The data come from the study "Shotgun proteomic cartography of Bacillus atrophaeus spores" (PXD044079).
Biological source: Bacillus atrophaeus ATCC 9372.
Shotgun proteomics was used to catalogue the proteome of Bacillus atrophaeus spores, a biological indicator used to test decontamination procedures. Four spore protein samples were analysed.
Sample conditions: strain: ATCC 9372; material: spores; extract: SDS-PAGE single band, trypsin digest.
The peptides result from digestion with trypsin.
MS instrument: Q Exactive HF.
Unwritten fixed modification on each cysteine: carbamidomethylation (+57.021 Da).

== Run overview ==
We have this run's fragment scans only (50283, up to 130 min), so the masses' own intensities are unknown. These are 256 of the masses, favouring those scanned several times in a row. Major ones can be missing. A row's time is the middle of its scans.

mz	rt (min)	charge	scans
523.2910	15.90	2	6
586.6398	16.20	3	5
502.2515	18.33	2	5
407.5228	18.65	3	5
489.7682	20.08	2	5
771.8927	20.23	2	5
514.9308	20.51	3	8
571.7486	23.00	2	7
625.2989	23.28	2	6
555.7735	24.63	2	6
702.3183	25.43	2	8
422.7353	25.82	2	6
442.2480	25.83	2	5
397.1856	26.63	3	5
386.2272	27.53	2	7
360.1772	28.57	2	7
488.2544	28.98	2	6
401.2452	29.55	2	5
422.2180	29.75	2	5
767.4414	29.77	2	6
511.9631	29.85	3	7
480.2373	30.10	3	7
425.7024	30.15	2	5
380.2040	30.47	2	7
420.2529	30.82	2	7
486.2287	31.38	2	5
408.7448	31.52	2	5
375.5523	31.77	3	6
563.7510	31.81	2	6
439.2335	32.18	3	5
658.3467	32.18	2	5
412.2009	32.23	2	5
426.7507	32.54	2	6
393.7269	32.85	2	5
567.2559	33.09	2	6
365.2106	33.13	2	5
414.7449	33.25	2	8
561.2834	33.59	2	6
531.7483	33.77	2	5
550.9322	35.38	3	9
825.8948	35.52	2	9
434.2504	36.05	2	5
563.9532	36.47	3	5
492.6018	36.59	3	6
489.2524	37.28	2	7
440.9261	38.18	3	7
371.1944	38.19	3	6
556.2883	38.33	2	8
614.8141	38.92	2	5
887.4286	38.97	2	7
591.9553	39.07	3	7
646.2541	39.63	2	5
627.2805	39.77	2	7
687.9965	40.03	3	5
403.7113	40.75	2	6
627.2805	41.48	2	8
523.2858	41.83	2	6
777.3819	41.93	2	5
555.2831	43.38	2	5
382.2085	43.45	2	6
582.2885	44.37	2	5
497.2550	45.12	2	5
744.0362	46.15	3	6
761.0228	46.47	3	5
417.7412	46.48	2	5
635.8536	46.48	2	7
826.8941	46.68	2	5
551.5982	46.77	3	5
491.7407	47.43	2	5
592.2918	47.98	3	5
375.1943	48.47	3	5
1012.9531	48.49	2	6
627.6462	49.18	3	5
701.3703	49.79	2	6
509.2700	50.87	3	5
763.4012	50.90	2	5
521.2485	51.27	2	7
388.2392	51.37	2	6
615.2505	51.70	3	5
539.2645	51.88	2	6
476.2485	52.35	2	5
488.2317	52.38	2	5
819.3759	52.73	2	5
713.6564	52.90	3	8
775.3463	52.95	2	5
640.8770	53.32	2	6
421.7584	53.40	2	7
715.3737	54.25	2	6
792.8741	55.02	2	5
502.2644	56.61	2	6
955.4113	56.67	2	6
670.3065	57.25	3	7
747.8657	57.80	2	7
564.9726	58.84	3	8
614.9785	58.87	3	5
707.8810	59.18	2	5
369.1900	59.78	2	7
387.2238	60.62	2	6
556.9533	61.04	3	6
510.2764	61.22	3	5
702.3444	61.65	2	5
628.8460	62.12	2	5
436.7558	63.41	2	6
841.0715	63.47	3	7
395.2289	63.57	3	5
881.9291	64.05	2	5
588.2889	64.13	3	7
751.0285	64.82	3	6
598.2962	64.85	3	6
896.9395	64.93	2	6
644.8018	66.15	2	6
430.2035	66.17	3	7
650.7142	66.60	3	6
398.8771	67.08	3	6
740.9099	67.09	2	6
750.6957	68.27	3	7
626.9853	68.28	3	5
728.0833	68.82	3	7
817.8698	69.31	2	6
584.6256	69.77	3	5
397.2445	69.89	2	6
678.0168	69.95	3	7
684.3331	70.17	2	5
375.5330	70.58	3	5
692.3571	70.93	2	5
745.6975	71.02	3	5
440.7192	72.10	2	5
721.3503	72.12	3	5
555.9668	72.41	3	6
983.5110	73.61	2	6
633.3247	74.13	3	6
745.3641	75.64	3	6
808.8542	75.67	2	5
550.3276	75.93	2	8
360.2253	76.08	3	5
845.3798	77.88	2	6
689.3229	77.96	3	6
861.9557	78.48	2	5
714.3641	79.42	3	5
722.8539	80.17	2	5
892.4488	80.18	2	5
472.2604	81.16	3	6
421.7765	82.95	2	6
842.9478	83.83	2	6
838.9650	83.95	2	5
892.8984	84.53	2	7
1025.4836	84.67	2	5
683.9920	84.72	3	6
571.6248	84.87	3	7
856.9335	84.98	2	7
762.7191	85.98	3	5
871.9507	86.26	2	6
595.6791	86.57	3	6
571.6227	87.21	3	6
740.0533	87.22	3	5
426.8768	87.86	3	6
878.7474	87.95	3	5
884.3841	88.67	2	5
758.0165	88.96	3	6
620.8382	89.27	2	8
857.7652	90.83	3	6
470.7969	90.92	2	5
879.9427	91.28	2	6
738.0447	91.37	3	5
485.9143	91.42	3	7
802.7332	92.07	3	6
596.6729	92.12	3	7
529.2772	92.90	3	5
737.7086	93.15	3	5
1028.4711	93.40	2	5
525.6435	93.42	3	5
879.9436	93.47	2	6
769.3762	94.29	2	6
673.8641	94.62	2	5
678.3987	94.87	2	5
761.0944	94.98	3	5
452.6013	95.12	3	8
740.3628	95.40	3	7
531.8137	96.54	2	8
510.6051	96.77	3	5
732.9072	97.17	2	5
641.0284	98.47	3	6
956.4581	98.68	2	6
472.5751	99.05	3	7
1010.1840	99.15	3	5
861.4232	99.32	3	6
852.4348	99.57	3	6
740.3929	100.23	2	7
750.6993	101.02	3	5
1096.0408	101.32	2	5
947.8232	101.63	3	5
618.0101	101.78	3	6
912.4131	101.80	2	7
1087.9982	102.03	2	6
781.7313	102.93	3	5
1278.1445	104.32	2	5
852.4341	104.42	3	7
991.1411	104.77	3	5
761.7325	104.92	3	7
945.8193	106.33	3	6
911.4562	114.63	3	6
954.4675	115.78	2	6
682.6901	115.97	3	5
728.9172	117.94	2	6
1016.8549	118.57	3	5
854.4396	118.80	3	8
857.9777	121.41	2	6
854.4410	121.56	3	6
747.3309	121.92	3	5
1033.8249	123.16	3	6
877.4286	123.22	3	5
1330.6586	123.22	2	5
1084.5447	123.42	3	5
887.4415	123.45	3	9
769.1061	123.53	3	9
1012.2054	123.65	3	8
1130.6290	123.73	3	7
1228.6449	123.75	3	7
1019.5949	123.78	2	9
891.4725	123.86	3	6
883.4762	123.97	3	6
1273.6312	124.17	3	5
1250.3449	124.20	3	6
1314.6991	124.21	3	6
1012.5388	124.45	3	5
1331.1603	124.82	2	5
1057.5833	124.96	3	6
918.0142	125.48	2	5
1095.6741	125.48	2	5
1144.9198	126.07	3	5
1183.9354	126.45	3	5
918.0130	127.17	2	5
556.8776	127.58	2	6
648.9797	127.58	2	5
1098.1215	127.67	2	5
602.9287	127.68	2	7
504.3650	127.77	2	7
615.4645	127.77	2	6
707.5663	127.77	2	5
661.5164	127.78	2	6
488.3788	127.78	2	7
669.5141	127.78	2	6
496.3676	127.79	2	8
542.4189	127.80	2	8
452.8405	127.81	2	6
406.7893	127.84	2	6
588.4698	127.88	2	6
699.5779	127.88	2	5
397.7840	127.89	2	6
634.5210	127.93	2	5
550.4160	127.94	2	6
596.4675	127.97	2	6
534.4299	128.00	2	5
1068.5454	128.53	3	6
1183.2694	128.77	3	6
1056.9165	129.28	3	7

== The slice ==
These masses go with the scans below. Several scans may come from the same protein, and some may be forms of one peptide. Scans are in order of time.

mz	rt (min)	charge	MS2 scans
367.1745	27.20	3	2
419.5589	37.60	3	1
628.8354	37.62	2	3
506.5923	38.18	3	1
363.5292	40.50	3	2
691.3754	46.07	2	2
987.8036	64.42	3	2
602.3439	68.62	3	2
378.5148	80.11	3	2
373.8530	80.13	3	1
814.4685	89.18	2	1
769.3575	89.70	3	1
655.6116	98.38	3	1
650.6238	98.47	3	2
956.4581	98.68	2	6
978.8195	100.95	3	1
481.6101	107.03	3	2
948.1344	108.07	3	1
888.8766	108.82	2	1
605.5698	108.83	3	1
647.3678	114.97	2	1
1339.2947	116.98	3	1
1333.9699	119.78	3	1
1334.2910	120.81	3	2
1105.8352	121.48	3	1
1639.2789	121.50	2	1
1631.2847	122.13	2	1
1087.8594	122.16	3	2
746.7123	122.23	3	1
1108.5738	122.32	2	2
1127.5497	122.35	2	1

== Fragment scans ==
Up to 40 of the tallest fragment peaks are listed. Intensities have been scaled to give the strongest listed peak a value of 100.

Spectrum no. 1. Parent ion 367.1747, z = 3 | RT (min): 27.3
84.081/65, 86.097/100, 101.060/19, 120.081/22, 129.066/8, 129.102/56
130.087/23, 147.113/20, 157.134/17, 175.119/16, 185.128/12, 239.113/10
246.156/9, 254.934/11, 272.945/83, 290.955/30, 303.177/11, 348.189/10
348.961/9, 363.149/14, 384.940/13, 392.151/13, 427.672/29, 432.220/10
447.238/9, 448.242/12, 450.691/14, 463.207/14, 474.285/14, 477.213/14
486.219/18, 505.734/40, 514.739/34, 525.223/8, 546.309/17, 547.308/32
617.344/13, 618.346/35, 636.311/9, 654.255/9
Ion assignments: [(147.113, "y1 +K"), (514.739, "y9^2+"), (129.066, "b2 +AG"), (363.149, "b7^2+"), (427.672, "b8^2+ +E"), (477.213, "b9^2+ +V"), (129.102, "y1-H2O"), (130.087, "y1-NH3"), (505.734, "y9-H2O^2+"), (84.081, "K-NH3 immonium"), (120.081, "F immonium")]
Suggested sequence: AGFKPGEEVK with a calcium ion in place of two protons (+37.947 Da) (unlocalised)
ID confidence: fairly high
Source protein: Enolase (eno, A0ABN3ZFQ3)

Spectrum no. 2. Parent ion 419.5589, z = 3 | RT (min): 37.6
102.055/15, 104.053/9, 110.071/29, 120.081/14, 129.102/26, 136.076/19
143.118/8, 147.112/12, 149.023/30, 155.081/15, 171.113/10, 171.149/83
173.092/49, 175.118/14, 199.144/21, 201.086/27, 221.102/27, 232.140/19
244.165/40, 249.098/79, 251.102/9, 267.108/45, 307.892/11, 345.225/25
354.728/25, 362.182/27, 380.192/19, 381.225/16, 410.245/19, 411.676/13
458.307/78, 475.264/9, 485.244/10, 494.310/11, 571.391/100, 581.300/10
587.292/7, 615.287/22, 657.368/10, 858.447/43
Ion assignments: [(147.112, "y1 +K"), (244.165, "y2 +P"), (381.225, "y3 +H"), (494.310, "y4 +L"), (657.368, "y5 +Y"), (858.447, "y8 +GGS"), (199.144, "b2 +VV"), (129.102, "y1-H2O"), (485.244, "y9-H2O^2+"), (171.149, "a2"), (102.055, "E immonium"), (110.071, "H immonium"), (136.076, "Y immonium")]
Suggested sequence: VVAEGGSYLHPK
ID confidence: high
Source protein: Two-component response regulator (BATR1942_15640, A0ABM5M1N6)

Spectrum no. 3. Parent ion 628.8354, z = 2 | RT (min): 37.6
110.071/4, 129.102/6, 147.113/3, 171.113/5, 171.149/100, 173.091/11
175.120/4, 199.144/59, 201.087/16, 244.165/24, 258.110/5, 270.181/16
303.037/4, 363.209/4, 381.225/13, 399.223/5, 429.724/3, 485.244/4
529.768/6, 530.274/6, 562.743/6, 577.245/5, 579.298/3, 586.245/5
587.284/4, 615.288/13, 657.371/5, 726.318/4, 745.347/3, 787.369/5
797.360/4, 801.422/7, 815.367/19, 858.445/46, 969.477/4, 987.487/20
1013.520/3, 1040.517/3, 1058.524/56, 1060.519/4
The same neutral mass as scan 2, in a different charge state and at about the same time. Shared peaks include scan 2's b2, y1, y2, y3, y5 and y8.
Ion assignments: [(147.113, "y1 +K"), (244.165, "y2 +P"), (381.225, "y3 +H"), (657.371, "y5 +YL"), (801.422, "y7 +GS"), (858.445, "y8 +G"), (429.724, "y8^2+"), (987.487, "y9 +E"), (1058.524, "y10 +A"), (529.768, "y10^2+"), (579.298, "y11^2+ +V"), (199.144, "b2 +VV"), (270.181, "b3 +A"), (399.223, "b4 +E"), (129.102, "y1-H2O"), (969.477, "y9-H2O"), (485.244, "y9-H2O^2+"), (1040.517, "y10-H2O"), (745.347, "b8-H2O"), (171.149, "a2"), (171.113, "internal VA"), (173.091, "internal AE-CO"), (201.087, "internal AE"), (258.110, "internal AEG"), (110.071, "H immonium"), (530.274, "y10^2+ M+1")]
Suggested sequence: VVAEGGSYLHPK
ID confidence: high
Source protein: Two-component response regulator (BATR1942_15640, A0ABM5M1N6)

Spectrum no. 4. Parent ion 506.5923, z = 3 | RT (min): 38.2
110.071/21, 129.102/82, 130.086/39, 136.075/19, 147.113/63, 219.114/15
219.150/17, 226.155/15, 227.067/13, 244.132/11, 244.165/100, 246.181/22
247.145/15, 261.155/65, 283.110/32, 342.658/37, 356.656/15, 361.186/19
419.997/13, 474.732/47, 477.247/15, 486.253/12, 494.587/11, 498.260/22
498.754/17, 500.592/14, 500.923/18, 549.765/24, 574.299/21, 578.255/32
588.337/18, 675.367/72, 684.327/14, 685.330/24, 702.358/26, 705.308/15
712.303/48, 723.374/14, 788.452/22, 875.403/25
Ion assignments: [(147.113, "y1 +K"), (246.181, "y2 +V"), (588.337, "y6"), (675.367, "y7 +S"), (788.452, "y8 +L"), (129.102, "y1-H2O"), (130.086, "y1-NH3"), (227.067, "b2-H2O"), (712.303, "b6-H2O"), (356.656, "b6-H2O^2+"), (578.255, "b11-H2O^2+"), (500.592, "prec-H2O^3+"), (110.071, "H immonium"), (136.075, "Y immonium"), (500.923, "prec-H2O^3+ M+1")]
Suggested sequence: EDGKYHLSGEGVVK
ID confidence: fairly high
Source protein: Enolase (eno, A0ABN3ZFQ3)

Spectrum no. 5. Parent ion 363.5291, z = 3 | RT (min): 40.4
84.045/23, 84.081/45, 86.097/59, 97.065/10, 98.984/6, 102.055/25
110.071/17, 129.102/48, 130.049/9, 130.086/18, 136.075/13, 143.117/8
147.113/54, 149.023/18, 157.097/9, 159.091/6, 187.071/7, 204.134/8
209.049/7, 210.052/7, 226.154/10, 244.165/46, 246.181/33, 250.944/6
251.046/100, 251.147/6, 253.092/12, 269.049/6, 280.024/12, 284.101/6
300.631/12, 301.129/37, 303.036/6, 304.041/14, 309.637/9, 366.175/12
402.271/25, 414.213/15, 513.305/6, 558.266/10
Ion assignments: [(147.113, "y1 +K"), (246.181, "y2 +V"), (402.271, "y4 +GV"), (301.129, "b2 +YH"), (414.213, "b3 +L"), (558.266, "b5 +SG"), (129.102, "y1-H2O"), (130.086, "y1-NH3"), (513.305, "y5-H2O"), (84.045, "E-H2O immonium"), (84.081, "K-NH3 immonium"), (86.097, "L/I immonium"), (102.055, "E immonium"), (110.071, "H immonium"), (136.075, "Y immonium")]
Suggested sequence: YHLSGEGVVK
ID confidence: high
Source protein: Enolase (eno, A0ABN3ZFQ3)

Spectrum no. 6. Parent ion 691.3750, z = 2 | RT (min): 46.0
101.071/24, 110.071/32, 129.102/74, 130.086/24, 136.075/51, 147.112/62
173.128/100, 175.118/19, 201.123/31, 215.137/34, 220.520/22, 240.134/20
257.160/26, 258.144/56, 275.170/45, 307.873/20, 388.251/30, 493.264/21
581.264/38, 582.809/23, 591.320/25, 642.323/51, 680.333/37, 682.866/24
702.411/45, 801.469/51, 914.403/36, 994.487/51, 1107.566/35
Ion assignments: [(147.112, "y1 +K"), (275.170, "y2 +Q"), (388.251, "y3 +L"), (702.411, "y6 +SNI"), (801.469, "y7 +V"), (591.320, "y10^2+ +ENH"), (201.123, "b2 +TV"), (581.264, "b5 +ENH"), (680.333, "b6 +V"), (994.487, "b9 +SNI"), (1107.566, "b10 +L"), (129.102, "y1-H2O"), (130.086, "y1-NH3"), (257.160, "y2-H2O"), (258.144, "y2-NH3"), (582.809, "y10-NH3^2+"), (173.128, "a2"), (682.866, "prec-NH3^2+"), (101.071, "Q immonium"), (110.071, "H immonium")]
Suggested sequence: TVENHVSNILQK
ID confidence: high
Source protein: Two-component response regulator (BATR1942_15640, A0ABM5M1N6)

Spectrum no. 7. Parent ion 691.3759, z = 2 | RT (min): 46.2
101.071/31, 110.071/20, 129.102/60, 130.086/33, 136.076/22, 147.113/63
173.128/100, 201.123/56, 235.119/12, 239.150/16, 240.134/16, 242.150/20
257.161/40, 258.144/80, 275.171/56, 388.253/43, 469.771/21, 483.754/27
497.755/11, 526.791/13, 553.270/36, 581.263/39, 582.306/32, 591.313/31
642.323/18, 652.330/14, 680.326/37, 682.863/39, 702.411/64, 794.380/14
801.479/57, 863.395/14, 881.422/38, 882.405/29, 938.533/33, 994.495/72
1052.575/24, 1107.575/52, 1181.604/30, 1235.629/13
The same precursor as scan 6 and at about the same time. The peaks in common include that scan's b9, b10, y1, y2, y3, y6, y7 and y10^2+.
Ion assignments: [(147.113, "y1 +K"), (275.171, "y2 +Q"), (388.253, "y3 +L"), (702.411, "y6 +SNI"), (801.479, "y7 +V"), (938.533, "y8 +H"), (469.771, "y8^2+"), (1052.575, "y9 +N"), (526.791, "y9^2+"), (1181.604, "y10 +E"), (591.313, "y10^2+"), (201.123, "b2 +TV"), (581.263, "b5 +ENH"), (680.326, "b6 +V"), (881.422, "b8 +SN"), (994.495, "b9 +I"), (497.755, "b9^2+"), (1107.575, "b10 +L"), (1235.629, "b11 +Q"), (129.102, "y1-H2O"), (130.086, "y1-NH3"), (257.161, "y2-H2O"), (258.144, "y2-NH3"), (582.306, "y10-H2O^2+"), (863.395, "b8-H2O"), (173.128, "a2"), (553.270, "a5"), (682.863, "prec-NH3^2+"), (242.150, "internal LQ"), (101.071, "Q immonium"), (110.071, "H immonium")]
Suggested sequence: TVENHVSNILQK
ID confidence: high
Source protein: Two-component response regulator (BATR1942_15640, A0ABM5M1N6)

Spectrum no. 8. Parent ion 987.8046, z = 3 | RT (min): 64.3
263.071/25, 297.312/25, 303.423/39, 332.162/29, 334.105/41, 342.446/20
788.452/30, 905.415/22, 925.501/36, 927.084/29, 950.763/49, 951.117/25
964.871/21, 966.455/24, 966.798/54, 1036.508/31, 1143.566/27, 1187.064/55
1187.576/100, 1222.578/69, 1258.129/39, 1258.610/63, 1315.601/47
Ion assignments: [(788.452, "y8"), (925.501, "y9 +H"), (1143.566, "y20^2+"), (1187.064, "y21^2+ +S"), (1222.578, "y22^2+ +A"), (1258.129, "y23^2+ +A"), (1315.601, "y24^2+ +D"), (332.162, "b3 +LAM(ox)"), (334.105, "internal AM(ox)D"), (1187.576, "y21^2+ M+1")]
Suggested sequence: LAM(ox)DAASSEFYNKEDGKYHLSGEGVVK
ID confidence: fairly high
Source protein: Enolase (eno, A0ABN3ZFQ3)

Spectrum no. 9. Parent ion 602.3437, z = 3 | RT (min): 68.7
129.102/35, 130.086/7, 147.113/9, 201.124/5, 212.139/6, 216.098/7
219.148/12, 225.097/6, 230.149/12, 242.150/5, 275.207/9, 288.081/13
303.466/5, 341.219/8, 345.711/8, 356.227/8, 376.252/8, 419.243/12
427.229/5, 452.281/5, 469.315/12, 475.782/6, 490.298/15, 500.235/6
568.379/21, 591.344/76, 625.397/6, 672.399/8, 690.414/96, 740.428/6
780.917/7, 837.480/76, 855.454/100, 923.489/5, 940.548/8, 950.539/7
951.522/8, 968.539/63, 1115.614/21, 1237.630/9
Ion assignments: [(147.113, "y1 +K"), (275.207, "y2 +K"), (376.252, "y3 +T"), (490.298, "y4 +N"), (591.344, "y5 +T"), (690.414, "y6 +V"), (345.711, "y6^2+"), (837.480, "y7 +F"), (419.243, "y7^2+"), (475.782, "y8^2+ +L"), (1237.630, "y11 +GDD"), (356.227, "b3 +KVQ"), (469.315, "b4 +L"), (568.379, "b5 +V"), (625.397, "b6 +G"), (740.428, "b7 +D"), (855.454, "b8 +D"), (968.539, "b9 +L"), (1115.614, "b10 +F"), (129.102, "y1-H2O"), (130.086, "y1-NH3"), (672.399, "y6-H2O"), (780.917, "y14-NH3^2+"), (452.281, "b4-NH3"), (950.539, "b9-H2O"), (951.522, "b9-NH3"), (940.548, "a9"), (201.124, "internal VT"), (212.139, "internal TK-H2O"), (216.098, "internal TN"), (230.149, "internal TK"), (242.150, "internal QL"), (288.081, "internal GDD"), (341.219, "internal VQL")]
Suggested sequence: KVQLVGDDLFVTNTKK
ID confidence: high
Source protein: Enolase (eno, A0ABN3ZFQ3)

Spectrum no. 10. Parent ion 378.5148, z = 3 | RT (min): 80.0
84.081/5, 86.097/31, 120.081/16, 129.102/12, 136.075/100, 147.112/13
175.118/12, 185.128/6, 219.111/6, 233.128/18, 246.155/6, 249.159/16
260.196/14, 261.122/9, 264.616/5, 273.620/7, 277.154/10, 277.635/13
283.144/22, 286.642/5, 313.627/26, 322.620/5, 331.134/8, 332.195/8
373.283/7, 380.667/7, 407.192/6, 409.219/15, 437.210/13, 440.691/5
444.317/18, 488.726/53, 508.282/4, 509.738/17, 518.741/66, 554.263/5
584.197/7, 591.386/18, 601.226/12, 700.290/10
Ion assignments: [(175.118, "y1 +R"), (246.155, "y2 +A"), (409.219, "y3 +Y"), (508.282, "y4 +V"), (331.134, "y5^2+ +D(ca)"), (380.667, "y6^2+ +V"), (437.210, "y7^2+ +I"), (518.741, "y8^2+ +Y"), (261.122, "b2 +PY"), (322.620, "y5-NH3^2+"), (509.738, "y8-H2O^2+"), (233.128, "a2"), (249.159, "internal YI-CO"), (277.154, "internal YI"), (86.097, "L/I immonium"), (136.075, "Y immonium")]
Suggested sequence: PYIVDVYAR with a calcium ion in place of two protons (+37.947 Da) (unlocalised)
ID confidence: fairly high
Source protein: Enolase (eno, A0ABN3ZFQ3)

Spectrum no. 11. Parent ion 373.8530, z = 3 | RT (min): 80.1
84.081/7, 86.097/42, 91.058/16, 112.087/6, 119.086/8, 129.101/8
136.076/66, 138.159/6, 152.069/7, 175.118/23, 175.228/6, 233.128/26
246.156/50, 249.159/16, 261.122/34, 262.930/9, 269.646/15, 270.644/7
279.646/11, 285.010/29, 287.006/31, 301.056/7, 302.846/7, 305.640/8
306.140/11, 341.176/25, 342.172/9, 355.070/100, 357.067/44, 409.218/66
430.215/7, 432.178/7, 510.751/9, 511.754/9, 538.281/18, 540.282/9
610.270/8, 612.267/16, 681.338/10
Compared with scan 10, the neutral mass is about 13.99 Da lighter. The peaks in common include scan 10's b2, y1, y2 and y3. Moved by the same mass, divided by the ion's charge: that scan's y7^2+ to 430.215.
Ion assignments: [(175.118, "y1 +R"), (246.156, "y2 +A"), (409.218, "y3 +Y"), (430.215, "y7^2+"), (261.122, "b2 +PY"), (612.267, "b5 +IVD(al)"), (233.128, "a2"), (86.097, "L/I immonium"), (112.087, "R-NH3 immonium"), (136.076, "Y immonium")]
Suggested sequence: PYIVDVYAR + an aluminium ion in place of three protons (+23.958 Da) (site open)
ID confidence: fairly high
Source protein: Enolase (eno, A0ABN3ZFQ3)

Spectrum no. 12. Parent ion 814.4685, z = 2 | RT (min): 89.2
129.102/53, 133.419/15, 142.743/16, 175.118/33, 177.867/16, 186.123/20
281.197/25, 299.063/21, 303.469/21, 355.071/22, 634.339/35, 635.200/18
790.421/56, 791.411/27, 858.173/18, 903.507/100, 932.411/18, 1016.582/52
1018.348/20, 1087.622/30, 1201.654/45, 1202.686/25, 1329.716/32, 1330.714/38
Ion assignments: [(175.118, "y1 +R"), (634.339, "y6"), (790.421, "y8 +GV"), (903.507, "y9 +L"), (1016.582, "y10 +I"), (1087.622, "y11 +A"), (1201.654, "y12 +N"), (1329.716, "y14 +GA"), (186.123, "b2 +GK"), (281.197, "b3-H2O"), (1330.714, "y14 M+1")]
Suggested sequence: GKLGANAILGVSMAVAR
ID confidence: high
Source protein: Enolase (eno, A0ABN3ZFQ3)

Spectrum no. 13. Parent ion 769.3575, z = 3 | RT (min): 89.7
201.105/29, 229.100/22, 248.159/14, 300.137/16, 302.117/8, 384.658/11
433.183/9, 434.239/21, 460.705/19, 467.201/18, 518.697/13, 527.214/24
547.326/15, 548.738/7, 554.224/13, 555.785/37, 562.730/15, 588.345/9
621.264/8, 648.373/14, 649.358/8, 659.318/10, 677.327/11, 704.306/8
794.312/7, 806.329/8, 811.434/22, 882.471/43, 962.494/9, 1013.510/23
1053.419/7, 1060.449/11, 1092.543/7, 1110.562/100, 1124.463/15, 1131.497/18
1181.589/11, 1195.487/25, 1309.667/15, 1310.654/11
Ion assignments: -
Suggested sequence: no peptide assigned
A peptide near this m/z would explain some peaks: ANSGHPGMPM(ox)GAAPMAYTLWTK, 3+, precursor 769.02. Ions: y2 248.159, y3 434.239, b5 467.201, y4 547.326, y5 648.373, y6 811.434, y7 882.471, y8 1013.510, b11 1053.419, y9 1110.562, b12 1124.463, y12 1309.667

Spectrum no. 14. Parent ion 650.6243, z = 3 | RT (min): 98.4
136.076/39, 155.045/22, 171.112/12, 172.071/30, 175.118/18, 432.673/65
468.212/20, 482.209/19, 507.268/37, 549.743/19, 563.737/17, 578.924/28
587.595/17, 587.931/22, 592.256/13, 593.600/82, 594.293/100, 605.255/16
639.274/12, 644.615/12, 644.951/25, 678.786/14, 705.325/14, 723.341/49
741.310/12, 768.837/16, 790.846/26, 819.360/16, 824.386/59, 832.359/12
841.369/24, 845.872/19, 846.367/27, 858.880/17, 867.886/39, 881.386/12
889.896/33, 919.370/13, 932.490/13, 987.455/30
Ion assignments: [(175.118, "y1 +R"), (507.268, "y5"), (594.293, "y6 +S"), (723.341, "y7 +E"), (824.386, "y8 +T"), (987.455, "y9 +Y"), (741.310, "y13^2+"), (790.846, "y14^2+ +V"), (841.369, "y15^2+ +T"), (889.896, "y16^2+ +P"), (593.600, "y16^3+"), (172.071, "b2 +GN"), (705.325, "y7-H2O"), (832.359, "y15-H2O^2+"), (881.386, "y16-NH3^2+"), (155.045, "b2-NH3"), (644.615, "prec-H2O^3+"), (644.951, "prec-NH3^3+"), (136.076, "Y immonium")]
Suggested sequence: GNPTVEVEVYTESGAFGR with a calcium ion in place of two protons (+37.947 Da) (unlocalised)
ID confidence: fairly high
Source protein: Enolase (eno, A0ABN3ZFQ3)

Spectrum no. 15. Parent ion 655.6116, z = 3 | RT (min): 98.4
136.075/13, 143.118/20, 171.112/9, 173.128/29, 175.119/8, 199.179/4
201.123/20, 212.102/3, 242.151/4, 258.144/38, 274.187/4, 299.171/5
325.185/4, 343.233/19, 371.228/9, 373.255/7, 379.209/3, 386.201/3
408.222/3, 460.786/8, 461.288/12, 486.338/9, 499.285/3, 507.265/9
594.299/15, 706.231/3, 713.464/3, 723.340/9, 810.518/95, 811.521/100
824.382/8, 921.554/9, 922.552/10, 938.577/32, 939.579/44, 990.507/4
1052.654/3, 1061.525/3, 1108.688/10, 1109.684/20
Ion assignments: [(175.119, "y1 +R"), (379.209, "y3 +FG"), (507.265, "y5 +GA"), (594.299, "y6 +S"), (723.340, "y7 +E"), (824.382, "y8 +T"), (136.075, "Y immonium")]
Suggested sequence: GNPTVEVEVYTESGAFGR + an iron(III) ion in place of three protons (+52.911 Da) (site open)
ID confidence: low
Source protein: Enolase (eno, A0ABN3ZFQ3), if the peptide is right

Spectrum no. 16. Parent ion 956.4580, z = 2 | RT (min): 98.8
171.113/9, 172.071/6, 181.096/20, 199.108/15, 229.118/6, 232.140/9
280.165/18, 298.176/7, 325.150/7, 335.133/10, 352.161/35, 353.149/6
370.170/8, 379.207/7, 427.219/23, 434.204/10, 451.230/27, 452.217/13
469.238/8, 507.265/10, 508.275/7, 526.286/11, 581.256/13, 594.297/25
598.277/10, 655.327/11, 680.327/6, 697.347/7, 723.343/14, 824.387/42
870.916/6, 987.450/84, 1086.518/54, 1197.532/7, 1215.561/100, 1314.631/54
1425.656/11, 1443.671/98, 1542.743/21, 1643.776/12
Compared with scan 14, this peptide measures about 37.95 Da lighter. Shared peaks include scan 14's b2, y5, y6, y7, y8 and y9. Shifted by that mass, divided by the ion's charge: scan 14's y16^2+ to 870.916.
Ion assignments: [(232.140, "y2 +GR"), (379.207, "y3 +F"), (507.265, "y5 +GA"), (594.297, "y6 +S"), (723.343, "y7 +E"), (824.387, "y8 +T"), (987.450, "y9 +Y"), (1086.518, "y10 +V"), (1215.561, "y11 +E"), (1314.631, "y12 +V"), (1443.671, "y13 +E"), (1542.743, "y14 +V"), (1643.776, "y15 +T"), (870.916, "y16^2+ +P"), (172.071, "b2 +GN"), (370.170, "b4 +PT"), (469.238, "b5 +V"), (598.277, "b6 +E"), (697.347, "b7 +V"), (1425.656, "y13-H2O"), (352.161, "b4-H2O"), (353.149, "b4-NH3"), (451.230, "b5-H2O"), (452.217, "b5-NH3"), (581.256, "b6-NH3"), (680.327, "b7-NH3"), (171.113, "internal PT-CO"), (181.096, "internal PT-H2O"), (199.108, "internal PT"), (229.118, "internal VE"), (280.165, "internal PTV-H2O"), (298.176, "internal PTV"), (427.219, "internal PTVE"), (526.286, "internal PTVEV"), (655.327, "internal PTVEVE")]
Suggested sequence: GNPTVEVEVYTESGAFGR
ID confidence: high
Source protein: Enolase (eno, A0ABN3ZFQ3)

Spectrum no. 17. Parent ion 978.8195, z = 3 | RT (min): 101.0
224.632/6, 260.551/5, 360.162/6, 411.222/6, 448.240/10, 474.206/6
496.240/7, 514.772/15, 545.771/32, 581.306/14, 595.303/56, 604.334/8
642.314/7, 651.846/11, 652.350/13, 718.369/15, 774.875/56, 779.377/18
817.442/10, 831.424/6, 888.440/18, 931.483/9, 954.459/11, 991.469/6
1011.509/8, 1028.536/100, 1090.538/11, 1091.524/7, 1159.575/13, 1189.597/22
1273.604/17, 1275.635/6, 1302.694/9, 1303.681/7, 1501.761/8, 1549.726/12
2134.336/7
Ion assignments: [(448.240, "y4"), (604.334, "y6 +GV"), (718.369, "y7 +N"), (817.442, "y8 +V"), (931.483, "y9 +N"), (1028.536, "y10 +P"), (514.772, "y10^2+"), (1159.575, "y11 +M"), (1273.604, "y12 +N"), (1501.761, "y14 +DI"), (642.314, "b5"), (779.377, "b6 +H"), (991.469, "b8 +PD"), (496.240, "b8^2+"), (1090.538, "b9 +V"), (545.771, "b9^2+"), (1189.597, "b10 +V"), (595.303, "b10^2+"), (1302.694, "b11 +I"), (651.846, "b11^2+"), (774.875, "b13^2+ +MD"), (831.424, "b14^2+ +I"), (888.440, "b15^2+ +N"), (1011.509, "y10-NH3"), (411.222, "internal PDVV"), (581.306, "internal PNVNGV"), (652.350, "b11^2+ M+1")]
Suggested sequence: IVEHYHPDVVIMDINMPNVNGVEATK
ID confidence: high
Source protein: Two-component response regulator (BATR1942_15640, A0ABM5M1N6)

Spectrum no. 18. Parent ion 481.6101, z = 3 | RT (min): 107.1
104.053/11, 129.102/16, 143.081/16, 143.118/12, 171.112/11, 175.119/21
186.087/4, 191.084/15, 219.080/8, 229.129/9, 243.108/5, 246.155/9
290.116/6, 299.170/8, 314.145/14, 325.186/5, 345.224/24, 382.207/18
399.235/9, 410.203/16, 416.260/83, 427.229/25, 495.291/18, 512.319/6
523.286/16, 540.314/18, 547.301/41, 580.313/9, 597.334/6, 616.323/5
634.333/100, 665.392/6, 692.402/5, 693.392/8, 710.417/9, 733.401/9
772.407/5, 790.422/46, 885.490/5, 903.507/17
Relative to scan 12, the neutral mass is about 185.11 Da lighter. Recurring here: that scan's y1, y6, y8 and y9.
Ion assignments: [(175.119, "y1 +R"), (246.155, "y2 +A"), (345.224, "y3 +V"), (416.260, "y4 +A"), (547.301, "y5 +M"), (634.333, "y6 +S"), (733.401, "y7 +V"), (790.422, "y8 +G"), (903.507, "y9 +L"), (171.112, "b2 +LG"), (427.229, "b5 +ANA"), (540.314, "b6 +I"), (710.417, "b8 +LG"), (229.129, "y2-NH3"), (399.235, "y4-NH3"), (616.323, "y6-H2O"), (772.407, "y8-H2O"), (885.490, "y9-H2O"), (410.203, "b5-NH3"), (523.286, "b6-NH3"), (692.402, "b8-H2O"), (693.392, "b8-NH3"), (143.118, "a2"), (512.319, "a6"), (186.087, "internal AN"), (191.084, "internal SM-CO"), (219.080, "internal SM"), (243.108, "internal GAN"), (290.116, "internal SMA"), (299.170, "internal NAI"), (314.145, "internal GANA"), (104.053, "M immonium")]
Suggested sequence: LGANAILGVSMAVAR
ID confidence: high
Source protein: Enolase (eno, A0ABN3ZFQ3)

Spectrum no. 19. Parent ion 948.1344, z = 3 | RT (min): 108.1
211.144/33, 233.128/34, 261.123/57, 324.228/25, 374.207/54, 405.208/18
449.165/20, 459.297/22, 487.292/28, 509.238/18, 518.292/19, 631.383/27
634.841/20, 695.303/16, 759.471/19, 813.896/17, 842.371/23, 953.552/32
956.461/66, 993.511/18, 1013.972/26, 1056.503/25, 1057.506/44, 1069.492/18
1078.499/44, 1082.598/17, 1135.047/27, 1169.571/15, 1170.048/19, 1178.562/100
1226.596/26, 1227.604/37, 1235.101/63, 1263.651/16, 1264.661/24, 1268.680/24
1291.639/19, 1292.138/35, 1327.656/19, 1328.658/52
Ion assignments: [(405.208, "y3 +TER"), (518.292, "y4 +L"), (631.383, "y5 +L"), (759.471, "y6 +K"), (953.552, "y8 +GH"), (1082.598, "y9 +E"), (1268.680, "y10 +W"), (634.841, "y10^2+"), (813.896, "y13^2+ +END"), (956.461, "y16^2+ +GLD"), (1013.972, "y17^2+ +D"), (1078.499, "y18^2+ +E"), (1135.047, "y19^2+ +I"), (1178.562, "y20^2+ +S"), (1235.101, "y21^2+ +I"), (1291.639, "y22^2+ +I"), (261.123, "b2 +YP"), (374.207, "b3 +I"), (487.292, "b4 +I"), (1069.492, "y18-H2O^2+"), (1170.048, "y20-NH3^2+"), (1226.596, "y21-NH3^2+"), (233.128, "a2"), (459.297, "a4"), (211.144, "internal PI"), (324.228, "internal PII"), (1292.138, "y22^2+ M+1")]
Suggested sequence: YPIISIEDGLDENDWEGHKLLTER
ID confidence: high
Source protein: Enolase (eno, A0ABN3ZFQ3)

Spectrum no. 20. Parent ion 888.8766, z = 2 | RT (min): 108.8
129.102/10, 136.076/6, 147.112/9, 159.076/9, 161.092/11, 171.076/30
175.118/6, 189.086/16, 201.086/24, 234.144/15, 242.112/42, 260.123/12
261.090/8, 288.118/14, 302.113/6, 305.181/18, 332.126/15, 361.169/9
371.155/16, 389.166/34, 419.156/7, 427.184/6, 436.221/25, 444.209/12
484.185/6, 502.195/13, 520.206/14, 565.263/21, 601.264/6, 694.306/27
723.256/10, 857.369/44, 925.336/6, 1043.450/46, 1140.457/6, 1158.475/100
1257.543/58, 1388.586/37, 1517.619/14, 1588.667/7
Ion assignments: [(147.112, "y1 +K"), (234.144, "y2 +S"), (305.181, "y3 +A"), (436.221, "y4 +M"), (565.263, "y5 +E"), (694.306, "y6 +E"), (857.369, "y7 +Y"), (1043.450, "y8 +W"), (1158.475, "y9 +D"), (1257.543, "y10 +V"), (1388.586, "y11 +M"), (1517.619, "y12 +E"), (1588.667, "y13 +A"), (189.086, "b2 +TS"), (260.123, "b3 +A"), (389.166, "b4 +E"), (520.206, "b5 +M"), (129.102, "y1-H2O"), (1140.457, "y9-H2O"), (171.076, "b2-H2O"), (242.112, "b3-H2O"), (371.155, "b4-H2O"), (502.195, "b5-H2O"), (601.264, "b6-H2O"), (161.092, "a2"), (361.169, "a4"), (159.076, "internal SA"), (201.086, "internal AE"), (261.090, "internal EM"), (288.118, "internal SAE"), (302.113, "internal DW"), (332.126, "internal AEM"), (419.156, "internal SAEM"), (136.076, "Y immonium")]
Suggested sequence: TSAEMVDWYEEMASK
ID confidence: high
Source protein: Enolase (eno, A0ABN3ZFQ3)

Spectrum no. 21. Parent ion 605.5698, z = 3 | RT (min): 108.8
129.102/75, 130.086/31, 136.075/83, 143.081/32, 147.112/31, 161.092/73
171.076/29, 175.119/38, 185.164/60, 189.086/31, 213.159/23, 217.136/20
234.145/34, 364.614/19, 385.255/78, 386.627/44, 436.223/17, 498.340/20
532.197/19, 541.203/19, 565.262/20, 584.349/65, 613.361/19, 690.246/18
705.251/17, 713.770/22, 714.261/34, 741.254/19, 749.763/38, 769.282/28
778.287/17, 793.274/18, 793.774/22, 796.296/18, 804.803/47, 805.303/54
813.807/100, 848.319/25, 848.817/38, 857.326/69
Relative to scan 20, the neutral mass is about 37.95 Da heavier. Recurring here: that scan's b2, y1, y2, y4 and y5.
Ion assignments: [(147.112, "y1 +K"), (234.145, "y2 +S"), (436.223, "y4 +MA"), (565.262, "y5 +E"), (713.770, "y11^2+"), (778.287, "y12^2+ +E"), (813.807, "y13^2+ +A"), (857.326, "y14^2+ +S"), (189.086, "b2 +TS"), (129.102, "y1-H2O"), (130.086, "y1-NH3"), (705.251, "y11-NH3^2+"), (769.282, "y12-H2O^2+"), (804.803, "y13-H2O^2+"), (805.303, "y13-NH3^2+"), (848.319, "y14-H2O^2+"), (848.817, "y14-NH3^2+"), (171.076, "b2-H2O"), (161.092, "a2"), (136.075, "Y immonium")]
Suggested sequence: TSAEMVDWYEEMASK with a calcium ion in place of two protons (+37.947 Da) (unlocalised)
ID confidence: fairly high
Source protein: Enolase (eno, A0ABN3ZFQ3)

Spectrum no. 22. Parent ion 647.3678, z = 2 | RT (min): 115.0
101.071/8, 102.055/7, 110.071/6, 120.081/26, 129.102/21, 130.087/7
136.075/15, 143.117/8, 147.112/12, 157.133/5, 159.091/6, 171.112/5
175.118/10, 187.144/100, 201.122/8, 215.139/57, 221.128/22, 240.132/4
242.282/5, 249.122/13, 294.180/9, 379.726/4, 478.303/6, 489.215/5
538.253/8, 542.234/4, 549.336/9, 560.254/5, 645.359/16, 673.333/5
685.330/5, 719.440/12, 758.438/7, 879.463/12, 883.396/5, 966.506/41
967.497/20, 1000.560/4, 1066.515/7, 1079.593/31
Ion assignments: [(147.112, "y1 +K"), (294.180, "y2 +F"), (478.303, "y4 +AL"), (549.336, "y5 +A"), (719.440, "y7 +GL"), (879.463, "y8 +C"), (966.506, "y9 +S"), (1079.593, "y10 +I"), (215.139, "b2 +TI"), (1000.560, "b10"), (129.102, "y1-H2O"), (130.087, "y1-NH3"), (187.144, "a2"), (143.117, "internal GL-CO"), (171.112, "internal GL"), (201.122, "internal IS"), (120.081, "F immonium")]
Suggested sequence: TIISCGLAALFK
ID confidence: high
Source protein: ATP-dependent dethiobiotin synthetase BioD (bioD, A0ABM5M052)

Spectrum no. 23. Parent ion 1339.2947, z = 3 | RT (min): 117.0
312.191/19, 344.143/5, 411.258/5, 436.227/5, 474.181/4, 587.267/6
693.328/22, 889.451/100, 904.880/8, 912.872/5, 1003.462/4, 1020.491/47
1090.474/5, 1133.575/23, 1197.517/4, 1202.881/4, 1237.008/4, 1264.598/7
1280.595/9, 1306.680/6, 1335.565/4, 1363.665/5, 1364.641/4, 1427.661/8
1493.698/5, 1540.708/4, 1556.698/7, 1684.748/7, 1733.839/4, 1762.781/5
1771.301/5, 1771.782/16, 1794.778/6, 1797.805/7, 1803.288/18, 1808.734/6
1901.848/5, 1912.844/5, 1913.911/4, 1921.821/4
Ion assignments: [(436.227, "y3 +NFR"), (693.328, "y6 +GAE"), (889.451, "y8 +PV"), (1020.491, "y9 +M"), (1133.575, "y10 +I"), (1280.595, "y11 +M(ox)"), (1427.661, "y12 +F"), (1556.698, "y13 +E"), (1684.748, "y14 +Q"), (1803.288, "y32^2+"), (312.191, "b3 +TLP"), (411.258, "b4 +V"), (1003.462, "y9-NH3"), (1771.301, "y32-CH4SO^2+"), (1794.778, "y32-NH3^2+"), (1306.680, "b13-H2O"), (1912.844, "b35-NH3^2+"), (474.181, "internal PMMN"), (587.267, "internal PMMNI")]
Suggested sequence: TLPVPMMNIVNGGEHADNNVDIQEFM(ox)IMPVGAENFR
ID confidence: medium
Close rivals: TLPVPMM(ox)NIVNGGEHADNNVDIQEFMIMPVGAENFR (very low); TLPVPM(ox)MNIVNGGEHADNNVDIQEFMIMPVGAENFR (very low)
Localization is not certain.
Source protein: Enolase (eno, A0ABN3ZFQ3)

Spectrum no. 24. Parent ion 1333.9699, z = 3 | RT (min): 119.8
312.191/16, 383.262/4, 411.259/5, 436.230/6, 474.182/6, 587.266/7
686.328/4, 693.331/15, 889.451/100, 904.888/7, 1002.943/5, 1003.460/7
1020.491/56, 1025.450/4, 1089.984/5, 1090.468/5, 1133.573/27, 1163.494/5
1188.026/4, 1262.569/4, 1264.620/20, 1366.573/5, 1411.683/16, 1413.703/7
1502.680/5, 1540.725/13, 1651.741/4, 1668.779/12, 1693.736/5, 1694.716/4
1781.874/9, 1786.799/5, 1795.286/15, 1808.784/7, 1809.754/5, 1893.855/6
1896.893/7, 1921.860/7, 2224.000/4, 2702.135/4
Ion assignments: [(436.230, "y3 +NFR"), (693.331, "y6 +GAE"), (889.451, "y8 +PV"), (1020.491, "y9 +M"), (1133.573, "y10 +I"), (1264.620, "y11 +M"), (1411.683, "y12 +F"), (1540.725, "y13 +E"), (1668.779, "y14 +Q"), (1781.874, "y15 +I"), (1896.893, "y16 +D"), (312.191, "b3 +TLP"), (411.259, "b4 +V"), (1003.460, "y9-NH3"), (1786.799, "y32-NH3^2+"), (383.262, "a4"), (474.182, "internal PMMN"), (587.266, "internal PMMNI")]
Suggested sequence: TLPVPMMNIVNGGEHADNNVDIQEFMIMPVGAENFR
ID confidence: fairly high
Source protein: Enolase (eno, A0ABN3ZFQ3)

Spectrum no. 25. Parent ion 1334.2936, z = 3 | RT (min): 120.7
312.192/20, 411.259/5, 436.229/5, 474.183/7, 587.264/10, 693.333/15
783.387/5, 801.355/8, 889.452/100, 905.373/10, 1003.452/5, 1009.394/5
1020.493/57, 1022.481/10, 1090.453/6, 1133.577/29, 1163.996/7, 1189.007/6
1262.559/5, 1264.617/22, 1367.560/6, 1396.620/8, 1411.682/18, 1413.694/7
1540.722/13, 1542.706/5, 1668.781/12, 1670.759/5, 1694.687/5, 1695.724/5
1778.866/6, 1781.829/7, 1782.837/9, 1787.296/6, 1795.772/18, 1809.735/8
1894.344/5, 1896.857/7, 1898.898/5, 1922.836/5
Ion assignments: [(436.229, "y3 +NFR"), (693.333, "y6 +GAE"), (889.452, "y8 +PV"), (1020.493, "y9 +M"), (1133.577, "y10 +I"), (1264.617, "y11 +M"), (1411.682, "y12 +F"), (1540.722, "y13 +E"), (1668.781, "y14 +Q"), (312.192, "b3 +TLP"), (411.259, "b4 +V"), (1003.452, "b19^2+"), (1787.296, "y32-NH3^2+"), (474.183, "internal PMMN"), (587.264, "internal PMMNI")]
Suggested sequence: TLPVPMMNIVN(deam)GGEHADNNVDIQEFMIMPVGAENFR
ID confidence: low
Close rivals: TLPVPMMNIVNGGEHADNN(deam)VDIQEFMIMPVGAENFR (very low); TLPVPMMN(deam)IVNGGEHADNNVDIQEFMIMPVGAENFR (very low); TLPVPMMNIVNGGEHADN(deam)NVDIQEFMIMPVGAENFR (very low)
Localization is not certain.
Source protein: Enolase (eno, A0ABN3ZFQ3), if the peptide is right

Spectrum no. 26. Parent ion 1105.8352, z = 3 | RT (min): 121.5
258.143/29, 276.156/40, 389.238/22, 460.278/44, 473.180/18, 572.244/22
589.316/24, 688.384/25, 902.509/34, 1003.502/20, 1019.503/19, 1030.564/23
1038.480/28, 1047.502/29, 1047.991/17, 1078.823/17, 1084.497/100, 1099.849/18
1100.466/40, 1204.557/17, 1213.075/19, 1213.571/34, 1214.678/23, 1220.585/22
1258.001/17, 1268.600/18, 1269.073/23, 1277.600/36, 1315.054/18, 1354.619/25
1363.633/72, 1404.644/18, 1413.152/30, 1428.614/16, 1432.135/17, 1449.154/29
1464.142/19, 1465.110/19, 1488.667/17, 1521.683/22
Ion assignments: [(276.156, "y2 +EK"), (389.238, "y3 +I"), (460.278, "y4 +A"), (589.316, "y5 +E"), (688.384, "y6 +V"), (902.509, "y8 +TI"), (1030.564, "y9 +Q"), (1214.678, "y11 +AL"), (1213.075, "y23^2+"), (1277.600, "y24^2+ +E"), (1363.633, "y26^2+ +GD"), (1413.152, "y27^2+ +V"), (258.143, "y2-H2O"), (1038.480, "y19-NH3^2+"), (1204.557, "y23-NH3^2+"), (1268.600, "y24-H2O^2+"), (1269.073, "y24-NH3^2+"), (1354.619, "y26-H2O^2+"), (1404.644, "y27-NH3^2+"), (473.180, "b5-H2O"), (572.244, "b6-H2O"), (1084.497, "prec-CH4SO^3+"), (1099.849, "prec-H2O^3+"), (1213.571, "y23^2+ M+1")]
Suggested sequence: GM(ox)NTAVGDEGGFAPNLGSNEEALQTIVEAIEK and a calcium ion in place of two protons (+37.947 Da), position not fixed by the fragments
ID confidence: low
Source protein: Enolase (eno, A0ABN3ZFQ3), if the peptide is right

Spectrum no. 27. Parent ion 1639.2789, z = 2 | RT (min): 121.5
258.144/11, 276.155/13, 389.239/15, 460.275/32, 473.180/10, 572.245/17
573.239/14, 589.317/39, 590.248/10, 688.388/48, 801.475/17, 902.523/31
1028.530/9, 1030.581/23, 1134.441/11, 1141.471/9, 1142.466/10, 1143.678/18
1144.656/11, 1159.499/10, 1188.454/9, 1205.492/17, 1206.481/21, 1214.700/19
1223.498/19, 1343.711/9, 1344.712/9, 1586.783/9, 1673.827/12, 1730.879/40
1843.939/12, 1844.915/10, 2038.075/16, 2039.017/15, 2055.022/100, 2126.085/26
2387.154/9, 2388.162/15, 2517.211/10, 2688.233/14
Ion assignments: [(276.155, "y2 +EK"), (389.239, "y3 +I"), (460.275, "y4 +A"), (589.317, "y5 +E"), (688.388, "y6 +V"), (801.475, "y7 +I"), (902.523, "y8 +T"), (1030.581, "y9 +Q"), (1143.678, "y10 +L"), (1214.700, "y11 +A"), (1673.827, "y15"), (1730.879, "y16 +G"), (1843.939, "y17 +L"), (2055.022, "y19 +PN"), (2126.085, "y20 +A"), (1223.498, "b13"), (258.144, "y2-H2O"), (473.180, "b5-H2O"), (572.245, "b6-H2O"), (573.239, "b6-NH3"), (1134.441, "b12-H2O"), (1159.499, "b13-CH4SO"), (1205.492, "b13-H2O"), (1206.481, "b13-NH3")]
Suggested sequence: GM(ox)NTAVGDEGGFAPNLGSNEEALQTIVEAIEK
ID confidence: fairly high
Source protein: Enolase (eno, A0ABN3ZFQ3)

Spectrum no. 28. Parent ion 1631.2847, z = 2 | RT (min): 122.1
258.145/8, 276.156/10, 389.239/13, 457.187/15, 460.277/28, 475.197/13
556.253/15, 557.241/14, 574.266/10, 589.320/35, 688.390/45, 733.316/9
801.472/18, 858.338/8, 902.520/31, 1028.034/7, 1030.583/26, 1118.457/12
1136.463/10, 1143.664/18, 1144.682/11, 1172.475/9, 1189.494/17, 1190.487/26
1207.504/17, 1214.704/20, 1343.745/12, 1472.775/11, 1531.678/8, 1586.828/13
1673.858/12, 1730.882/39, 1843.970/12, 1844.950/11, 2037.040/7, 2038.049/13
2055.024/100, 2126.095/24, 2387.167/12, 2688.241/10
Compared with scan 27, the neutral mass is about 15.99 Da lighter. Recurring here: scan 27's y8, y9, y10, y11, y15, y16, y17 and y20. Shifted by that mass: that scan's b13 to 1207.504.
Ion assignments: [(276.156, "y2 +EK"), (389.239, "y3 +I"), (460.277, "y4 +A"), (589.320, "y5 +E"), (688.390, "y6 +V"), (801.472, "y7 +I"), (902.520, "y8 +T"), (1030.583, "y9 +Q"), (1143.664, "y10 +L"), (1214.704, "y11 +A"), (1343.745, "y12 +E"), (1472.775, "y13 +E"), (1586.828, "y14 +N"), (1673.858, "y15 +S"), (1730.882, "y16 +G"), (1843.970, "y17 +L"), (1028.034, "y19^2+ +PN"), (2126.095, "y20 +A"), (475.197, "b5"), (574.266, "b6 +V"), (1136.463, "b12"), (1207.504, "b13 +A"), (1531.678, "b16 +PNL"), (258.145, "y2-H2O"), (2037.040, "y19-H2O"), (2038.049, "y19-NH3"), (457.187, "b5-H2O"), (556.253, "b6-H2O"), (557.241, "b6-NH3"), (858.338, "b9-NH3"), (1118.457, "b12-H2O"), (1189.494, "b13-H2O"), (1190.487, "b13-NH3")]
Suggested sequence: GMNTAVGDEGGFAPNLGSNEEALQTIVEAIEK
ID confidence: high
Source protein: Enolase (eno, A0ABN3ZFQ3)

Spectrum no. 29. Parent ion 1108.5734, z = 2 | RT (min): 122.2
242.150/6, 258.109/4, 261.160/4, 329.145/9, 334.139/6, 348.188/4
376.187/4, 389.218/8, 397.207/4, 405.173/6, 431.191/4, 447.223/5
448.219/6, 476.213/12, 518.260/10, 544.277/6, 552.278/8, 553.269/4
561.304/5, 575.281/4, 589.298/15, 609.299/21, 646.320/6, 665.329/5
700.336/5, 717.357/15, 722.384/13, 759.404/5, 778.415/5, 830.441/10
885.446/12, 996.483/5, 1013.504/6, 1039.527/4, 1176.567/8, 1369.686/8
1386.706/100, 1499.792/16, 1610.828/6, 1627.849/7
Ion assignments: [(348.188, "y3 +NSK"), (552.278, "y5 +GF"), (609.299, "y6 +G"), (722.384, "y7 +L"), (885.446, "y8 +Y"), (1013.504, "y9 +Q"), (1176.567, "y10 +Y"), (1386.706, "y12 +PL"), (1499.792, "y13 +I"), (1627.849, "y14 +Q"), (329.145, "b4"), (476.213, "b5 +F"), (589.298, "b6 +L"), (717.357, "b7 +Q"), (830.441, "b8 +I"), (996.483, "y9-NH3"), (1369.686, "y12-NH3"), (1610.828, "y14-NH3"), (700.336, "b7-NH3"), (448.219, "a5"), (561.304, "a6"), (242.150, "internal LQ"), (258.109, "internal AAD"), (261.160, "internal FL"), (334.139, "internal ADF"), (376.187, "internal DFL"), (389.218, "internal FLQ"), (405.173, "internal AADF"), (447.223, "internal ADFL"), (665.329, "internal PLYQY"), (778.415, "internal PLYQYL")]
Suggested sequence: AAADFLQIPLYQYLGGFNSK
ID confidence: high
Source protein: Enolase (eno, A0ABN3ZFQ3)

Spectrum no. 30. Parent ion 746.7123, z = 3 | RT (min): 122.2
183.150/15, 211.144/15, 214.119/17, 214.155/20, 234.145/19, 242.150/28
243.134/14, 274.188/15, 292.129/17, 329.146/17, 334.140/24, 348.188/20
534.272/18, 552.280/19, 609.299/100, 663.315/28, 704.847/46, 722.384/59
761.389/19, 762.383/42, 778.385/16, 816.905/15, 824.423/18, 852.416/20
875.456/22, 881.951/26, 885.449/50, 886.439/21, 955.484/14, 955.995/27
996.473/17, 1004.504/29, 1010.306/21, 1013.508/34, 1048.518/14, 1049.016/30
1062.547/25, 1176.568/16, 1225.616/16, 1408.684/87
Ion assignments: -
Suggested sequence: unknown

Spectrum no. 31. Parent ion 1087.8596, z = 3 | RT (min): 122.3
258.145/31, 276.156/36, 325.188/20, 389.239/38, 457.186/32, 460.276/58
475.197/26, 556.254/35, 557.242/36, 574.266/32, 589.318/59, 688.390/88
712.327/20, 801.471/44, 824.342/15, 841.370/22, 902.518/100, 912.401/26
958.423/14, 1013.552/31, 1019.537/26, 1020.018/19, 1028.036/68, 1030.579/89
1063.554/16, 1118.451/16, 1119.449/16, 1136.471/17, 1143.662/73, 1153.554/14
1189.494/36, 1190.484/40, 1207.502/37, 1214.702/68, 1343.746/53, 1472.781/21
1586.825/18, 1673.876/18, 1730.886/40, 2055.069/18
The same neutral mass as scan 28, in a different charge state and at about the same time. Shared peaks include that scan's y10, y11, y12, y13, y14, y15, y16 and y19^2+.
Ion assignments: [(276.156, "y2 +EK"), (389.239, "y3 +I"), (460.276, "y4 +A"), (589.318, "y5 +E"), (688.390, "y6 +V"), (801.471, "y7 +I"), (902.518, "y8 +T"), (1030.579, "y9 +Q"), (1143.662, "y10 +L"), (1214.702, "y11 +A"), (1343.746, "y12 +E"), (1472.781, "y13 +E"), (1586.825, "y14 +N"), (1673.876, "y15 +S"), (1730.886, "y16 +G"), (2055.069, "y19 +PNL"), (1028.036, "y19^2+"), (1063.554, "y20^2+ +A"), (475.197, "b5"), (574.266, "b6 +V"), (1136.471, "b12"), (1207.502, "b13 +A"), (258.145, "y2-H2O"), (1013.552, "y9-NH3"), (457.186, "b5-H2O"), (556.254, "b6-H2O"), (557.242, "b6-NH3"), (1118.451, "b12-H2O"), (1119.449, "b12-NH3"), (1189.494, "b13-H2O"), (1190.484, "b13-NH3"), (325.188, "internal PNL")]
Suggested sequence: GMNTAVGDEGGFAPNLGSNEEALQTIVEAIEK
ID confidence: high
Source protein: Enolase (eno, A0ABN3ZFQ3)

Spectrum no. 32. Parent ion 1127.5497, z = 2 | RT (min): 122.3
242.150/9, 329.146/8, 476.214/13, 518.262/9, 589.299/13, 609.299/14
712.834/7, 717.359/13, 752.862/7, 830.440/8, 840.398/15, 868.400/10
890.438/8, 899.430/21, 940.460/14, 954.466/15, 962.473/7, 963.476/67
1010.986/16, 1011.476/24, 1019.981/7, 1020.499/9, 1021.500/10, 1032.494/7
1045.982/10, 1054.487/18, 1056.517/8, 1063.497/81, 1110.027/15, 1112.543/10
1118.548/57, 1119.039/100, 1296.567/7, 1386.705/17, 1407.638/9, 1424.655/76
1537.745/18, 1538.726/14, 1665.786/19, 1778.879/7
Ion assignments: -
Suggested sequence: no reliable match

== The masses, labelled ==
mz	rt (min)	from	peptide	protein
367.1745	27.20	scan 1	AGFKPGEEVK with a calcium ion in place of two protons (+37.947 Da) (unlocalised)	eno
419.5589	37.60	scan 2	VVAEGGSYLHPK	Two-component response regulator (A0ABM5M1N6)
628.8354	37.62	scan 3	VVAEGGSYLHPK	Two-component response regulator (A0ABM5M1N6)
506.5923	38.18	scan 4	EDGKYHLSGEGVVK	eno
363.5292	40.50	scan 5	YHLSGEGVVK	eno
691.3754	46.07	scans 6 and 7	TVENHVSNILQK	Two-component response regulator (A0ABM5M1N6)
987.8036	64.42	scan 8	LAM(ox)DAASSEFYNKEDGKYHLSGEGVVK	eno
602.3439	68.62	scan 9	KVQLVGDDLFVTNTKK	eno
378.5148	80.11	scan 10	PYIVDVYAR, carrying a calcium ion in place of two protons (+37.947 Da) at an undetermined site	eno
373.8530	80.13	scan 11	PYIVDVYAR with an aluminium ion in place of three protons (+23.958 Da); the site is not settled	eno
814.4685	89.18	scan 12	GKLGANAILGVSMAVAR	eno
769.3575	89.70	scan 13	unassigned	-
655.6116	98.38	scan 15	GNPTVEVEVYTESGAFGR with an iron(III) ion in place of three protons (+52.911 Da) (unlocalised) (only a guess)	eno, if the peptide is right
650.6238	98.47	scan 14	GNPTVEVEVYTESGAFGR plus a calcium ion in place of two protons (+37.947 Da), site not determined	eno
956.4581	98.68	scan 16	GNPTVEVEVYTESGAFGR	eno
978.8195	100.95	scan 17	IVEHYHPDVVIMDINMPNVNGVEATK	Two-component response regulator (A0ABM5M1N6)
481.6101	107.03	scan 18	LGANAILGVSMAVAR	eno
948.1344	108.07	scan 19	YPIISIEDGLDENDWEGHKLLTER	eno
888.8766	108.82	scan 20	TSAEMVDWYEEMASK	eno
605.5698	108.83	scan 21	TSAEMVDWYEEMASK with a calcium ion in place of two protons (+37.947 Da) (unlocalised)	eno
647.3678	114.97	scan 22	TIISCGLAALFK	bioD
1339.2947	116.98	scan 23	TLPVPMMNIVNGGEHADNNVDIQEFM(ox)IMPVGAENFR (site uncertain)	eno
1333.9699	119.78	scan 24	TLPVPMMNIVNGGEHADNNVDIQEFMIMPVGAENFR	eno
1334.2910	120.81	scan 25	TLPVPMMNIVN(deam)GGEHADNNVDIQEFMIMPVGAENFR (only a guess)	eno, if the peptide is right
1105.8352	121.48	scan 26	GM(ox)NTAVGDEGGFAPNLGSNEEALQTIVEAIEK + a calcium ion in place of two protons (+37.947 Da) (site open) (only a guess)	eno, if the peptide is right
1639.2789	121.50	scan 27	GM(ox)NTAVGDEGGFAPNLGSNEEALQTIVEAIEK	eno
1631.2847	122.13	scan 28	GMNTAVGDEGGFAPNLGSNEEALQTIVEAIEK	eno
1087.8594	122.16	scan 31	GMNTAVGDEGGFAPNLGSNEEALQTIVEAIEK	eno
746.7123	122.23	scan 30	unassigned	-
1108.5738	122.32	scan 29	AAADFLQIPLYQYLGGFNSK	eno
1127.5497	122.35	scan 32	unassigned	-

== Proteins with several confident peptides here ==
- Scans 1, 4, 5, 8, 9, 10, 11, 12, 14, 16, 18, 19, 20, 21, 23, 24, 27, 28, 29 and 31: 14 peptides of Enolase (eno, A0ABN3ZFQ3). These scans cover residues 2-10, 17-34, 104-176, 197-304 and 308-323 of its 430 residues. Scans 15, 25 and 26 may belong here too.
- Scans 2, 3, 6, 7 and 17: 3 peptides of Two-component response regulator (BATR1942_15640, A0ABM5M1N6). These scans cover residues 44-69, 119-130 and 196-207 of its 229 residues.